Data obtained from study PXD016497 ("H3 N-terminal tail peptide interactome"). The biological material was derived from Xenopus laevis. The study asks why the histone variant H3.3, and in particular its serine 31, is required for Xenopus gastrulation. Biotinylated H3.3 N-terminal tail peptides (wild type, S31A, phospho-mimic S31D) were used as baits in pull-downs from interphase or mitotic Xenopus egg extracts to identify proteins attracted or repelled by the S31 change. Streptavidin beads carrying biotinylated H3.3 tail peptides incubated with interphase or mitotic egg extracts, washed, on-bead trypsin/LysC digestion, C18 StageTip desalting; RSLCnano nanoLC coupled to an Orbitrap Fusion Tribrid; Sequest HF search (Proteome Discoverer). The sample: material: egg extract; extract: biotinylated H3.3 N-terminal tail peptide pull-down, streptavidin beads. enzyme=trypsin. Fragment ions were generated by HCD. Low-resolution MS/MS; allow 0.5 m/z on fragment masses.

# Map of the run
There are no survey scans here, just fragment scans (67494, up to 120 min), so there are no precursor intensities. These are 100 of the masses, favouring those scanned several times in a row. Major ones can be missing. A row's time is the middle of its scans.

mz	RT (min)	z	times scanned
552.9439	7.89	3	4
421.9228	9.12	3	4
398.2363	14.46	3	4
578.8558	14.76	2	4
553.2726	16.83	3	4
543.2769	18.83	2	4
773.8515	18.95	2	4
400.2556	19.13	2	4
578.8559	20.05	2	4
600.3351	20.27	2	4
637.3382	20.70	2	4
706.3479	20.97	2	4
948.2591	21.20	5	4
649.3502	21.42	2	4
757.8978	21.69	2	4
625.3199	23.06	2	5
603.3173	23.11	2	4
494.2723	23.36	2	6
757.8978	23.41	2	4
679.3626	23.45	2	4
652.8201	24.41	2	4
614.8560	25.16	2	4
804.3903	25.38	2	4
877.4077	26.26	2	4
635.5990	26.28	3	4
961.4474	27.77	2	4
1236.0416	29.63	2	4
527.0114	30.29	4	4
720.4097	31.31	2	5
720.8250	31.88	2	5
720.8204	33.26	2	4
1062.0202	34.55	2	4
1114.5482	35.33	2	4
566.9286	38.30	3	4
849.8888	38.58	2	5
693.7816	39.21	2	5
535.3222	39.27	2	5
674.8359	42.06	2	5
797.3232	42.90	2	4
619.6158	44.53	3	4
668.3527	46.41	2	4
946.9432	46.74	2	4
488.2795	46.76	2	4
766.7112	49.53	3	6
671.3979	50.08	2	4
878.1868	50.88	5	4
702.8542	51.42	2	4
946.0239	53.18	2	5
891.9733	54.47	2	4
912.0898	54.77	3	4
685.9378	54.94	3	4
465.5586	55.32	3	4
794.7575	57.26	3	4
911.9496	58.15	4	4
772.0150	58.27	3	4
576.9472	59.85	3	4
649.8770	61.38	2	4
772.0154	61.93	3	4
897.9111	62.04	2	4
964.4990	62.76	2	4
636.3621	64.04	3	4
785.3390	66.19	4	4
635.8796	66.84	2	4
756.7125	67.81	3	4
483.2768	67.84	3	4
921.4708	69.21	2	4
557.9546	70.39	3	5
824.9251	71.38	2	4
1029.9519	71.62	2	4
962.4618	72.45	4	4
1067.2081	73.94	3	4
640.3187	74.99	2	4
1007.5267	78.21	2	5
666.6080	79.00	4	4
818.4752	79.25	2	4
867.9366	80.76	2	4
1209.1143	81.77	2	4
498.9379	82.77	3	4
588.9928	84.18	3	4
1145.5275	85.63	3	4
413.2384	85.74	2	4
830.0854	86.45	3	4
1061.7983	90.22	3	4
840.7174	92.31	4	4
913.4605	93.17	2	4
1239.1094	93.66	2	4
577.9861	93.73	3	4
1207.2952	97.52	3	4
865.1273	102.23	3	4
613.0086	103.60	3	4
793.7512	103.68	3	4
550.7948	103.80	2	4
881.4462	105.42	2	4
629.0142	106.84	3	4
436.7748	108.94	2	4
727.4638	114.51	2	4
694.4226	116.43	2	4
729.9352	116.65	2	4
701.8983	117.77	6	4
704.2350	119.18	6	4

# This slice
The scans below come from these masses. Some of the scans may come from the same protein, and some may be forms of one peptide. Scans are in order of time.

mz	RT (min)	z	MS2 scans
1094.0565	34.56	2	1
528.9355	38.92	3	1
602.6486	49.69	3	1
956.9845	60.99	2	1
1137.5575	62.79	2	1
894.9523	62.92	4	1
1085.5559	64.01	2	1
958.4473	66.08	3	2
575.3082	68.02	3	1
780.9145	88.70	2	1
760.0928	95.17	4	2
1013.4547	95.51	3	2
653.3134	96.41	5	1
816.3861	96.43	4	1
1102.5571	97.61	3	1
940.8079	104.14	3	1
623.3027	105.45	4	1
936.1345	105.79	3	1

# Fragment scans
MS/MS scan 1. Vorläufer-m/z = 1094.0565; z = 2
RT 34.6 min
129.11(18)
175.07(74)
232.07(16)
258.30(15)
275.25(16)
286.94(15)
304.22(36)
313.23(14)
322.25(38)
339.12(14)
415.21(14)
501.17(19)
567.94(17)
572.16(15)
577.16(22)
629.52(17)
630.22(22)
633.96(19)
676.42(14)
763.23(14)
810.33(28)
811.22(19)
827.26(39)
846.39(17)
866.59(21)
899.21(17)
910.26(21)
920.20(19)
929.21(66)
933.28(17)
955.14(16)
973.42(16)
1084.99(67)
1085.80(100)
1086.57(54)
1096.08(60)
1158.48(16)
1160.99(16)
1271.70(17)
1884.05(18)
Peak labels: nothing assigned
Candidates: not identified

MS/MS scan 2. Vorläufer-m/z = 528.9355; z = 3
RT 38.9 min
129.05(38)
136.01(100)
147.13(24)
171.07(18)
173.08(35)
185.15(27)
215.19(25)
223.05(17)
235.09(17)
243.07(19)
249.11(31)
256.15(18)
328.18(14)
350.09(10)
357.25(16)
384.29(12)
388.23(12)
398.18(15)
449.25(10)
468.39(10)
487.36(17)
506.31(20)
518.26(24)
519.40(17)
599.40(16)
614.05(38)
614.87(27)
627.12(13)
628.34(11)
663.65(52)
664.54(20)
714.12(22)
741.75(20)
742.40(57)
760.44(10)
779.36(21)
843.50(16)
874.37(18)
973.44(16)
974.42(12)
Peak labels:
147.13: y1 +K
487.36: y4 +PGW
843.50: y7 +EVQ
614.05: y11^2+
243.07: b2 +EL
742.40: b7
129.05: y1-18
215.19: a2
Candidates:
#1 ELDSVTPEVQPGWK - 0.99
Source protein: MICOS complex subunit MIC60 (immt.L, A0A974DWF5)

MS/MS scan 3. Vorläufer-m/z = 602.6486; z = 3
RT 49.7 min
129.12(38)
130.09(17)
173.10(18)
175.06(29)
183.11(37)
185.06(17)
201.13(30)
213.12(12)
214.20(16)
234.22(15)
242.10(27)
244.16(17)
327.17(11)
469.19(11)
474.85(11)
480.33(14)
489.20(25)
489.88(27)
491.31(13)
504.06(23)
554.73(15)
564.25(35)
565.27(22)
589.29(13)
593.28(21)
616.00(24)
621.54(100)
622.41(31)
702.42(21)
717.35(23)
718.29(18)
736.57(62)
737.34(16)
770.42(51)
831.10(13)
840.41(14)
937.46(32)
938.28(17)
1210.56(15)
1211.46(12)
Peak labels:
234.22: y2 +SK
491.31: y4 +KE
937.46: y8
469.19: y8^2+
1210.56: y11 +SSV
554.73: y15^3+
242.10: b3 +SGP
770.42: b8
593.28: b12^2+
129.12: y1-18
717.35: y13-18^2+
214.20: a3
327.17: a4
938.28: y8 isotope
1211.46: y11 isotope
Candidates:
#1 SGPLQISSVSEVMKESK - 0.99
Source protein: MICOS complex subunit MIC60 (immt.L, A0A974DWF5)

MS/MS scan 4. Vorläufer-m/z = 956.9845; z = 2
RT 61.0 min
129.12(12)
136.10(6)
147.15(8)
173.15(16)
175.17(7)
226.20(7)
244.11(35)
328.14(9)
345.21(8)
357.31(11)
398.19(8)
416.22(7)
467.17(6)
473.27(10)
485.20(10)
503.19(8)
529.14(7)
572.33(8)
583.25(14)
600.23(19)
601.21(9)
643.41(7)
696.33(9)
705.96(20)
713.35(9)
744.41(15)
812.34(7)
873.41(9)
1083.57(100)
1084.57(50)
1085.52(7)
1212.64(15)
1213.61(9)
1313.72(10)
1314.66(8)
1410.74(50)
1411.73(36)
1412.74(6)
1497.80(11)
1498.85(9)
Peak labels:
175.17: y1 +R
345.21: y3 +GI
473.27: y4 +Q
572.33: y5 +V
643.41: y6 +A
744.41: y7 +T
873.41: y8 +E
1083.57: y10 +PL
1212.64: y11 +E
1313.72: y12 +T
1410.74: y13 +P
705.96: y13^2+
1497.80: y14 +S
173.15: b2 +TA
244.11: b3 +A
416.22: b5 +GD
503.19: b6 +S
600.23: b7 +P
328.14: y3-17
226.20: b3-18
398.19: b5-18
485.20: b6-18
583.25: b7-17
812.34: b9-18
601.21: b7 isotope
1084.57: y10 isotope
1213.61: y11 isotope
1314.66: y12 isotope
1411.73: y13 isotope
1498.85: y14 isotope
Candidates:
#1 TAAGDSPTEPLETAVQGIR - 0.99
Source protein: MICOS complex subunit MIC60 (immt.L, A0A974DWF5)

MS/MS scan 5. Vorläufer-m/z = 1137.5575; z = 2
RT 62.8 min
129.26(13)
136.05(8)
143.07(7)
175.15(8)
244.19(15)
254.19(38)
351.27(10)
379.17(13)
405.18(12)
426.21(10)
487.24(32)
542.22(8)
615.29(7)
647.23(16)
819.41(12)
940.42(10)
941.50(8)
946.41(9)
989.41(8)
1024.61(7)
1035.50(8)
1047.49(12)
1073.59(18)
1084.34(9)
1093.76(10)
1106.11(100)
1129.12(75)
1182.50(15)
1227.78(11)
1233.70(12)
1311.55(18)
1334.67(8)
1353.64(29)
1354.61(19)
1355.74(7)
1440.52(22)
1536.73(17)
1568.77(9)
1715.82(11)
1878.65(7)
Peak labels:
487.24: y4
615.29: y5 +Q
940.42: y8 +PEV
1227.78: y11 +SVT
819.41: b6
1047.49: b8 +LD
1233.70: b10 +SV
1334.67: b11 +T
129.26: y1-18
1024.61: y9-17
941.50: y8 isotope
Candidates:
#1 EEFQRELDSVTPEVQPGWK - 0.90
Source protein: MICOS complex subunit MIC60 (immt.L, A0A974DWF5)

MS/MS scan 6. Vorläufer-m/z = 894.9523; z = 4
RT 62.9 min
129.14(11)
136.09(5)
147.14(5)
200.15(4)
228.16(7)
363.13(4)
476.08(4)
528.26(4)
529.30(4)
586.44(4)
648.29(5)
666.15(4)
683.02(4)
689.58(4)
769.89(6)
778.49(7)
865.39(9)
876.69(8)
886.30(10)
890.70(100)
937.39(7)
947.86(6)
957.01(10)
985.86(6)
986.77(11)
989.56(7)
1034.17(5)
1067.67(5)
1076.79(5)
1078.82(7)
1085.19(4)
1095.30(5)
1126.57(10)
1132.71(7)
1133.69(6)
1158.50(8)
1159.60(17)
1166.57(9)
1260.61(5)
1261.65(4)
Peak labels:
147.14: y1 +K
363.13: y3 +SE
476.08: y4 +L
1166.57: y10
1126.57: y29^3+
200.15: b2 +QA
778.49: b14^2+
1085.19: b19^2+
129.14: y1-18
1132.71: b20-18^2+
Candidates:
#1 QAAAHNDHLRDVLNVQEQELKAEFQQSLSEK isolated at M+1 - 0.85
#2 anything else - 0.15
Source protein: MICOS complex subunit MIC60 (immt.L, A0A974DWF5)

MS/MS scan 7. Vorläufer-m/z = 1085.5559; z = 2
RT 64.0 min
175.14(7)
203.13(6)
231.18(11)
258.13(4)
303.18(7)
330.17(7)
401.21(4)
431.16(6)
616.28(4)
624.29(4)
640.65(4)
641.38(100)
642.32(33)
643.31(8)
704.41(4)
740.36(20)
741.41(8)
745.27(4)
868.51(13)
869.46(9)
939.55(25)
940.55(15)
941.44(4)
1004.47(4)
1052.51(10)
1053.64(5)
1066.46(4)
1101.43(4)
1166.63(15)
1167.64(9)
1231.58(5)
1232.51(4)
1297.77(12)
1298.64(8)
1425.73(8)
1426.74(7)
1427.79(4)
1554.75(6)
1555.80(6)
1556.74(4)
Peak labels:
175.14: y1 +R
303.18: y2 +Q
431.16: y3 +Q
641.38: y5 +PL
740.36: y6 +V
868.51: y7 +Q
939.55: y8 +A
1052.51: y9 +L
1166.63: y10 +N
1297.77: y11 +M
1425.73: y12 +Q
1554.75: y13 +E
231.18: b2 +VM
330.17: b3 +V
401.21: b4 +A
616.28: b6 +SQ
745.27: b7 +E
1004.47: b9 +QM
1231.58: b11 +NL
624.29: y5-17
1101.43: b10-17
203.13: a2
642.32: y5 isotope
741.41: y6 isotope
869.46: y7 isotope
940.55: y8 isotope
1053.64: y9 isotope
1167.64: y10 isotope
1232.51: b11 isotope
1298.64: y11 isotope
1426.74: y12 isotope
1555.80: y13 isotope
Candidates:
#1 VMVASQEQMNLAQVPLQQR - 0.99
Source protein: NADH dehydrogenase [ubiquinone] 1 beta subcomplex subunit 7 (ndufb7.L, Q6GPC4)

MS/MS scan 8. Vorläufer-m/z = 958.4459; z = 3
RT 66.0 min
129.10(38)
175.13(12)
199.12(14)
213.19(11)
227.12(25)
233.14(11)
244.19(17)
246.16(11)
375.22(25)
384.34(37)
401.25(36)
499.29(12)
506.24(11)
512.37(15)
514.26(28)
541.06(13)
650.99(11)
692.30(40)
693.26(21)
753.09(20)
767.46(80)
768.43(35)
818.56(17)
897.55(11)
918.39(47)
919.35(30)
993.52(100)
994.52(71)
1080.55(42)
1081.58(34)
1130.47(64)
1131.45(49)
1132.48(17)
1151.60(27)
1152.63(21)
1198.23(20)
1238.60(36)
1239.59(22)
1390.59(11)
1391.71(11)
Peak labels:
175.13: y1 +R
401.25: y3 +PE
514.26: y4 +L
767.46: y7 +PGV
384.34: y7^2+
993.52: y9 +PE
1080.55: y10 +S
541.06: y10^2+
1151.60: y11 +A
1238.60: y12 +S
506.24: b3 +RYW
692.30: b5 +GE
918.39: b7 +PE
1130.47: b9 +PD
1390.59: b11 +PY
753.09: b12^2+ +N
818.56: b13^2+ +M
897.55: b15^2+ +SA
129.10: a1
693.26: b5 isotope
768.43: y7 isotope
919.35: b7 isotope
994.52: y9 isotope
1081.58: y10 isotope
1131.45: b9 isotope
1152.63: y11 isotope
1239.59: y12 isotope
1391.71: b11 isotope
Candidates:
#1 RYWGEPEPDPYNMSASPEPGVLPER - 0.99
Source protein: NADH dehydrogenase [ubiquinone] 1 beta subcomplex subunit 7 (ndufb7.L, Q6GPC4)

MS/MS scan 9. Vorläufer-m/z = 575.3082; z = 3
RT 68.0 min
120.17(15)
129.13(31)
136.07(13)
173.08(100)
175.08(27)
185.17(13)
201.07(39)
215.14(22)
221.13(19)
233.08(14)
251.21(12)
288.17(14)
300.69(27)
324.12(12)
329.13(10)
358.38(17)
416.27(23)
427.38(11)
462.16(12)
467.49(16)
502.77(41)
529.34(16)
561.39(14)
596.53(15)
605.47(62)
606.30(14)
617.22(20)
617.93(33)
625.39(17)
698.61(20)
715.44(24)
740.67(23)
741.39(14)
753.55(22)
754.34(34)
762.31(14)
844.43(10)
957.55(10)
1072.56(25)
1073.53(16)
Peak labels:
175.08: y1 +R
288.17: y2 +L
416.27: y3 +K
529.34: y4 +L
300.69: y5^2+ +A
715.44: y6 +D
844.43: y7 +E
957.55: y8 +L
1072.56: y9 +D
605.47: y10^2+ +H
698.61: y11^2+ +W
762.31: y12^2+ +Q
201.07: b2 +SL
329.13: b3 +Q
596.53: y10-18^2+
753.55: y12-18^2+
173.08: a2
358.38: y6^2+ or y9^3+
1073.53: y9 isotope
Candidates:
#1 SLQWHDLEDALKLR - 0.99
Source protein: MICOS complex subunit MIC60 (immt.L, A0A974DWF5)

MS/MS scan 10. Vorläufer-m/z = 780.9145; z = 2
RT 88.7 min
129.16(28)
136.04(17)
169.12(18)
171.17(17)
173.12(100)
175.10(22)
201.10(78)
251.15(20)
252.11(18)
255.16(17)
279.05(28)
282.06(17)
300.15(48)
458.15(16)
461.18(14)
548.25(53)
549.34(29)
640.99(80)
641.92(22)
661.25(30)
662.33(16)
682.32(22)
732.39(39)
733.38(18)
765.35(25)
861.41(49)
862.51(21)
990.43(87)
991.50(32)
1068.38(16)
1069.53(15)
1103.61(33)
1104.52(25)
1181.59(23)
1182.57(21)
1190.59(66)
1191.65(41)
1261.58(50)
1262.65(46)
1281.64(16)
Peak labels:
175.10: y1 +R
461.18: y4 +NTA
548.25: y5 +S
661.25: y6 +L
732.39: y7 +A
861.41: y8 +E
990.43: y9 +E
1103.61: y10 +L
1190.59: y11 +S
1261.58: y12 +A
201.10: b2 +SL
300.15: b3 +V
458.15: b5 +AS
282.06: b3-18
682.32: b7-18
173.12: a2
662.33: y6 isotope
733.38: y7 isotope
862.51: y8 isotope
991.50: y9 isotope
1104.52: y10 isotope
1191.65: y11 isotope
1262.65: y12 isotope
Candidates:
#1 SLVASLEEALSNTAR - 0.99
Source protein: MICOS complex subunit MIC60 (immt.L, A0A974DWF5)

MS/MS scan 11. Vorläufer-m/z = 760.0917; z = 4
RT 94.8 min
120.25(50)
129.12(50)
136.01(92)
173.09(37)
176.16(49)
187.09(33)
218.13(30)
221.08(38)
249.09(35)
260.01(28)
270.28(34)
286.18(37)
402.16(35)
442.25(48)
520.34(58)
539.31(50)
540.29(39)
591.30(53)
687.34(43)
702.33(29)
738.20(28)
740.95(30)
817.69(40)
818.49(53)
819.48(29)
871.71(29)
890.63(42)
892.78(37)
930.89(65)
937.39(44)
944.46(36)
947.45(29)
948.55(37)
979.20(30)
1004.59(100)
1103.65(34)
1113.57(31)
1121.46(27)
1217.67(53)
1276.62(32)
Peak labels:
540.29: y4
687.34: y5 +F
944.46: y7 +EQ
1276.62: y10 +ANF
890.63: y15^2+
740.95: y19^3+
892.78: y23^3+
249.09: b2 +FT
818.49: b7
702.33: y18-18^3+
221.08: a2
819.48: b7 isotope
Candidates:
#1 FTLDCTHPVEDGIM[Oxidation]DAANFEQFLHDR - 0.90
Source protein: Large ribosomal subunit protein eL22 (rpl22, P50886)

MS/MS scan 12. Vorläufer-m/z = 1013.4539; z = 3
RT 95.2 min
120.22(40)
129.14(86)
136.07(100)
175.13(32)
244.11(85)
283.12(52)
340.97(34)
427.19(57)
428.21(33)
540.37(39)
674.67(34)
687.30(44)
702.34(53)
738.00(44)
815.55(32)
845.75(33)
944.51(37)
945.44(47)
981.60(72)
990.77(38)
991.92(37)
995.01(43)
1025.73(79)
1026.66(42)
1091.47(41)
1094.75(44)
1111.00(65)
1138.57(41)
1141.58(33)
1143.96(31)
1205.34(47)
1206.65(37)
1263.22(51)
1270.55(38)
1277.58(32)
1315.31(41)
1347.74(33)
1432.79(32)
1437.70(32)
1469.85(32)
Peak labels:
175.13: y1 +R
427.19: y3 +HD
540.37: y4 +L
687.30: y5 +F
815.55: y6 +Q
944.51: y7 +E
1091.47: y8 +F
1205.34: y9 +N
1347.74: y11 +AA
1111.00: y19^2+
1315.31: b12
845.75: b15^2+ +IM[Oxidation]D
120.22: imm(F)
Candidates:
#1 FTLDCTHPVEDGIM[Oxidation]DAANFEQFLHDR isolated at M+1 - 0.80
#2 FTLDCTHPVEDGIM[Oxidation]DAAN[Deamidated]FEQFLHDR - 0.10
Either deamidation, or the instrument picked a heavier isotope.
Source protein: Large ribosomal subunit protein eL22 (rpl22, P50886)

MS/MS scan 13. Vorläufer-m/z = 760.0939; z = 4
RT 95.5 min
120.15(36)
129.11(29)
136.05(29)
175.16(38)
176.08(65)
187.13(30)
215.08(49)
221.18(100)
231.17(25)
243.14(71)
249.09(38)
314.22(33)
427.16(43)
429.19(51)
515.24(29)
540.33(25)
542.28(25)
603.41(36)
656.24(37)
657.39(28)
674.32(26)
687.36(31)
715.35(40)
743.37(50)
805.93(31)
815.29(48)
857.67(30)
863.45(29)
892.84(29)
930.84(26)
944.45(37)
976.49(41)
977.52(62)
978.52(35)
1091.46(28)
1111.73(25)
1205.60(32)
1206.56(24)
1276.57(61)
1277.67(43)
Same precursor as scan 11. The peaks in common include that scan's b2, y4, y5, y7, y10 and y23^3+.
Peak labels:
175.16: y1 +R
427.16: y3 +HD
540.33: y4 +L
687.36: y5 +F
815.29: y6 +Q
944.45: y7 +E
1091.46: y8 +F
1205.60: y9 +N
603.41: y9^2+
1276.57: y10 +A
674.32: y11^2+ +A
892.84: y23^3+
930.84: y24^3+ +L
249.09: b2 +FT
1111.73: b20^2+
231.17: b2-18
221.18: a2
120.15: imm(F)
1206.56: y9 isotope
1277.67: y10 isotope
Candidates:
#1 FTLDCTHPVEDGIM[Oxidation]DAANFEQFLHDR - 0.90
Source protein: Large ribosomal subunit protein eL22 (rpl22, P50886)

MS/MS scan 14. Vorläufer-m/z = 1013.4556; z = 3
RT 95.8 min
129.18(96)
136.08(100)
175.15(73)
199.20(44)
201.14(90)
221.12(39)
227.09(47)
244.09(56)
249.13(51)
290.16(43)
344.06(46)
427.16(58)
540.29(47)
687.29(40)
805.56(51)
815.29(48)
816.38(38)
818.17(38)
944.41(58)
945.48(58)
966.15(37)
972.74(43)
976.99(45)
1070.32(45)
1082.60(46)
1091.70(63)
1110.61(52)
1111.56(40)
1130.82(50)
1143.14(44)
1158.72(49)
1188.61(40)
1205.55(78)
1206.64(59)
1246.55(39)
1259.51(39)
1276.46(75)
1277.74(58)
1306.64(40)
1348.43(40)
Peak labels:
175.15: y1 +R
290.16: y2 +D
427.16: y3 +H
540.29: y4 +L
687.29: y5 +F
815.29: y6 +Q
944.41: y7 +E
1091.70: y8 +F
1205.55: y9 +N
1276.46: y10 +A
805.56: y13^2+ +M[Oxidation]DA
1110.61: y19^2+
249.13: b2 +FT
221.12: a2
1206.64: y9 isotope
Candidates:
#1 FTLDCTHPVEDGIM[Oxidation]DAANFEQFLHDR isolated at M+1 - 0.98
Source protein: Large ribosomal subunit protein eL22 (rpl22, P50886)

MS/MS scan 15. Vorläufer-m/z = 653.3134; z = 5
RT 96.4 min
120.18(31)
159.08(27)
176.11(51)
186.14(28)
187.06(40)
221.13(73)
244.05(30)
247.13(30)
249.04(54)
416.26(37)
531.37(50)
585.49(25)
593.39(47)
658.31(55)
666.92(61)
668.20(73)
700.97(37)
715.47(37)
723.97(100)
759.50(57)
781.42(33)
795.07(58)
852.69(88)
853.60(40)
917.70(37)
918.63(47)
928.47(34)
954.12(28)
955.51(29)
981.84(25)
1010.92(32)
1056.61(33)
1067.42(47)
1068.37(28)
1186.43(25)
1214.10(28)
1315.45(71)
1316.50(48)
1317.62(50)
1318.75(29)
Peak labels:
416.26: y3 +RIK
531.37: y4 +D
668.20: y5 +H
781.42: y6 +L
928.47: y7 +F
1056.61: y8 +Q
593.39: y9^2+ +E
666.92: y10^2+ +F
723.97: y11^2+ +N
759.50: y12^2+ +A
795.07: y13^2+ +A
852.69: y14^2+ +D
917.70: y15^2+ +M
249.04: b2 +FT
1315.45: b12
658.31: b12^2+
1214.10: y21-18^2+
221.13: a2
120.18: imm(F)
1316.50: b12 isotope
Candidates:
#1 FTLDCTHPVEDGIMDAANFEQFLHDRIK - 0.99
Source protein: Large ribosomal subunit protein eL22 (rpl22, P50886)

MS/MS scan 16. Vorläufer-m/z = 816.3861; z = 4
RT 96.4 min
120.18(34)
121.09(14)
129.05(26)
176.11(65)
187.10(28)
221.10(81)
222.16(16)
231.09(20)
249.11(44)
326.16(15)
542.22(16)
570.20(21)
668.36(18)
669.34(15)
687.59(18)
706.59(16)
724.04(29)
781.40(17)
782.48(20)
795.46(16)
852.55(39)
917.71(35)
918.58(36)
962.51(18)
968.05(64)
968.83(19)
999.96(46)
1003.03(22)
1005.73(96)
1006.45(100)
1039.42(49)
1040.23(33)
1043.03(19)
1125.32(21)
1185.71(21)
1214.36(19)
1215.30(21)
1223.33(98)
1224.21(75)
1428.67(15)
Same neutral mass as scan 15, at another charge and at about the same time. Shared peaks include that scan's b2, y5, y6, y11^2+, y14^2+ and y15^2+.
Peak labels:
668.36: y5
781.40: y6 +L
1185.71: y9 +EQF
724.04: y11^2+ +NF
852.55: y14^2+ +DAA
917.71: y15^2+ +M
1003.03: y17^2+ +GI
1125.32: y19^2+ +ED
1223.33: y21^2+ +PV
968.05: y25^3+
1005.73: y26^3+ +L
249.11: b2 +FT
1428.67: b13
129.05: y1-18
1214.36: y21-18^2+
231.09: b2-18
221.10: a2
1039.42: b19^2+ or y27^3+
120.18: imm(F)
Candidates:
#1 FTLDCTHPVEDGIMDAANFEQFLHDRIK - 0.90
Source protein: Large ribosomal subunit protein eL22 (rpl22, P50886)

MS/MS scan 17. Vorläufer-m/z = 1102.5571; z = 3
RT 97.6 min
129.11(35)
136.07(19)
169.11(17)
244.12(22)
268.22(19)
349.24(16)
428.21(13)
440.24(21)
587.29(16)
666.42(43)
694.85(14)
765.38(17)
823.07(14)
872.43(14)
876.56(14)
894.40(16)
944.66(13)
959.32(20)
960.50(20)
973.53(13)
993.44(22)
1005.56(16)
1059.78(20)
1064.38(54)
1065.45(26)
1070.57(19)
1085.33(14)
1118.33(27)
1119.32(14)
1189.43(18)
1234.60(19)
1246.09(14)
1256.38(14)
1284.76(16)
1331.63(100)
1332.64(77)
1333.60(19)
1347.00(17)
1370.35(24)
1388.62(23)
Peak labels:
349.24: y3 +SSR
765.38: y7
894.40: y8 +E
993.44: y9 +V
1064.38: y10 +A
1234.60: y12 +GI
1331.63: y13 +P
666.42: y13^2+
959.32: y18^2+
1118.33: b10
1189.43: b11 +A
1388.62: b13 +QA
694.85: b13^2+
244.12: y2-18 or b4^2+
1065.45: y10 isotope
1119.32: b10 isotope
1332.64: y13 isotope
Candidates:
#1 LEDKVSGELFAQAPVDQFPGIAVETVTDSSR - 0.45
#2 LEDKVSGELFAQAPVDQFPGLAVETVTDSSR - 0.45
I/L variants: identical fragment masses.
Source protein: Adaptin ear-binding coat-associated protein 1 (necap1.S, A0A8J0TDM4)

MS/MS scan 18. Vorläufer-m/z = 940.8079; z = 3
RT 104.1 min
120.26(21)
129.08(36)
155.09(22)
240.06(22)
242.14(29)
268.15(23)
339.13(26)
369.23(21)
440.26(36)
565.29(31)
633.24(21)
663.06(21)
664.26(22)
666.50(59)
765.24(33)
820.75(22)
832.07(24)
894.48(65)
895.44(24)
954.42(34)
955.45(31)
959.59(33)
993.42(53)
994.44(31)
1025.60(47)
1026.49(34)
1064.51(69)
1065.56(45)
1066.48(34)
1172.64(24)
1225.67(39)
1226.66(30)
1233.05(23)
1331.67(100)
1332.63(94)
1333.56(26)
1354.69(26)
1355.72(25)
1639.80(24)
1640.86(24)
Peak labels:
565.29: y5
664.26: y6 +V
765.24: y7 +T
894.48: y8 +E
993.42: y9 +V
1064.51: y10 +A
1331.67: y13 +PGI
666.50: y13^2+
959.59: y18^2+
633.24: b6
663.06: b13-18^2+
120.26: imm(F)
895.44: y8 isotope
994.44: y9 isotope
1065.56: y10 isotope
1332.63: y13 isotope
Candidates:
#1 VSGELFAQAPVDQFPGIAVETVTDSSR - 0.45
#2 VSGELFAQAPVDQFPGLAVETVTDSSR - 0.45
I/L variants: identical fragment masses.
Source protein: Adaptin ear-binding coat-associated protein 1 (necap1.S, A0A8J0TDM4)

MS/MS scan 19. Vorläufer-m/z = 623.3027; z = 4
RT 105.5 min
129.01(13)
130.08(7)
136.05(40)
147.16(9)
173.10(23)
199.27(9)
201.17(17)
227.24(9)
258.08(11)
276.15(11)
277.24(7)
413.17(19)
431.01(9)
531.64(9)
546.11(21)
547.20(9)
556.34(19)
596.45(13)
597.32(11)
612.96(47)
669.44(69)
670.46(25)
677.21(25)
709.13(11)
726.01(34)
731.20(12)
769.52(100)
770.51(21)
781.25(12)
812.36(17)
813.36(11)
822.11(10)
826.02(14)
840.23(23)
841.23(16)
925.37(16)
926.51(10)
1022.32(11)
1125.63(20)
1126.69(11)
Peak labels: nothing assigned
Candidates: unassigned

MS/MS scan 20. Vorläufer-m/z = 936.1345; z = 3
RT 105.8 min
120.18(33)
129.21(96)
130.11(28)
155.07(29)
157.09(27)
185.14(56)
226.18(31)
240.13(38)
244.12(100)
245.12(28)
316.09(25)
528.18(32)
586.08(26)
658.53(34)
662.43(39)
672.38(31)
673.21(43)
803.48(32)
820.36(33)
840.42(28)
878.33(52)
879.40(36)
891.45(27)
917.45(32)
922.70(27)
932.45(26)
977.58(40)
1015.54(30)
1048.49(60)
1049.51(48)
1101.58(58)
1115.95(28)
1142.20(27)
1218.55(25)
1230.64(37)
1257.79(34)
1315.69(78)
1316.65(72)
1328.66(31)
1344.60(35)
Peak labels:
662.43: y6
878.33: y8 +ES
977.58: y9 +V
1048.49: y10 +A
1218.55: y12 +GI
1315.69: y13 +P
658.53: y13^2+
820.36: b8
891.45: b9 +A
1344.60: b13
673.21: b13^2+
157.09: y1-18 or b2-18
120.18: imm(F)
879.40: y8 isotope
1049.51: y10 isotope
Candidates:
#1 SSGELFAQAPVEQFPGIAVESVVDSSR - 0.90
Source protein: a variant or close relative of Adaptin ear-binding coat-associated protein 1 (necap1.S, A0A8J0TDM4)

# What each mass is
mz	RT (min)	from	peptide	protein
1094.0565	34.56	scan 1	unknown	-
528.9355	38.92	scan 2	ELDSVTPEVQPGWK	immt.L
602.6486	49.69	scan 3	SGPLQISSVSEVMKESK	immt.L
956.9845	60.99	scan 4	TAAGDSPTEPLETAVQGIR	immt.L
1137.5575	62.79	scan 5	EEFQRELDSVTPEVQPGWK	immt.L
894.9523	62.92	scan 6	QAAAHNDHLRDVLNVQEQELKAEFQQSLSEK isolated at M+1	immt.L
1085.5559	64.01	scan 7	VMVASQEQMNLAQVPLQQR	ndufb7.L
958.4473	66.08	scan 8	RYWGEPEPDPYNMSASPEPGVLPER	ndufb7.L
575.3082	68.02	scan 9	SLQWHDLEDALKLR	immt.L
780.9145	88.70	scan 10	SLVASLEEALSNTAR	immt.L
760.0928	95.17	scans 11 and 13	FTLDCTHPVEDGIM[Oxidation]DAANFEQFLHDR	rpl22
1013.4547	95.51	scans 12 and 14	FTLDCTHPVEDGIM[Oxidation]DAANFEQFLHDR isolated at M+1	rpl22
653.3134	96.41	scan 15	FTLDCTHPVEDGIMDAANFEQFLHDRIK	rpl22
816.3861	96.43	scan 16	FTLDCTHPVEDGIMDAANFEQFLHDRIK	rpl22
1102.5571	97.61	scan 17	LEDKVSGELFAQAPVDQFPGIAVETVTDSSR (I or L uncertain)	necap1.S
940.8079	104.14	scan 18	VSGELFAQAPVDQFPGIAVETVTDSSR (I or L uncertain)	necap1.S
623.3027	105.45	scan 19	unknown	-
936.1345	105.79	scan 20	SSGELFAQAPVEQFPGIAVESVVDSSR	a variant or close relative of necap1.S

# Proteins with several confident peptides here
- Scans 2, 3, 4, 5, 6, 9 and 10: 7 peptides of MICOS complex subunit MIC60 (immt.L, A0A974DWF5). These scans cover residues 107-123, 229-243, 281-294, 377-395, 496-526 and 592-610 of its 766 residues.
- Scans 7 and 8: 2 peptides of NADH dehydrogenase [ubiquinone] 1 beta subcomplex subunit 7 (ndufb7.L, Q6GPC4). These scans cover residues 8-51 of its 116 residues.
- Scans 11, 12, 13, 14, 15 and 16: 2 peptides of Large ribosomal subunit protein eL22 (rpl22, P50886). These scans cover residues 21-48 of its 128 residues.
- Scans 17, 18 and 20: 3 peptides of Adaptin ear-binding coat-associated protein 1 (necap1.S, A0A8J0TDM4) or of its close relatives.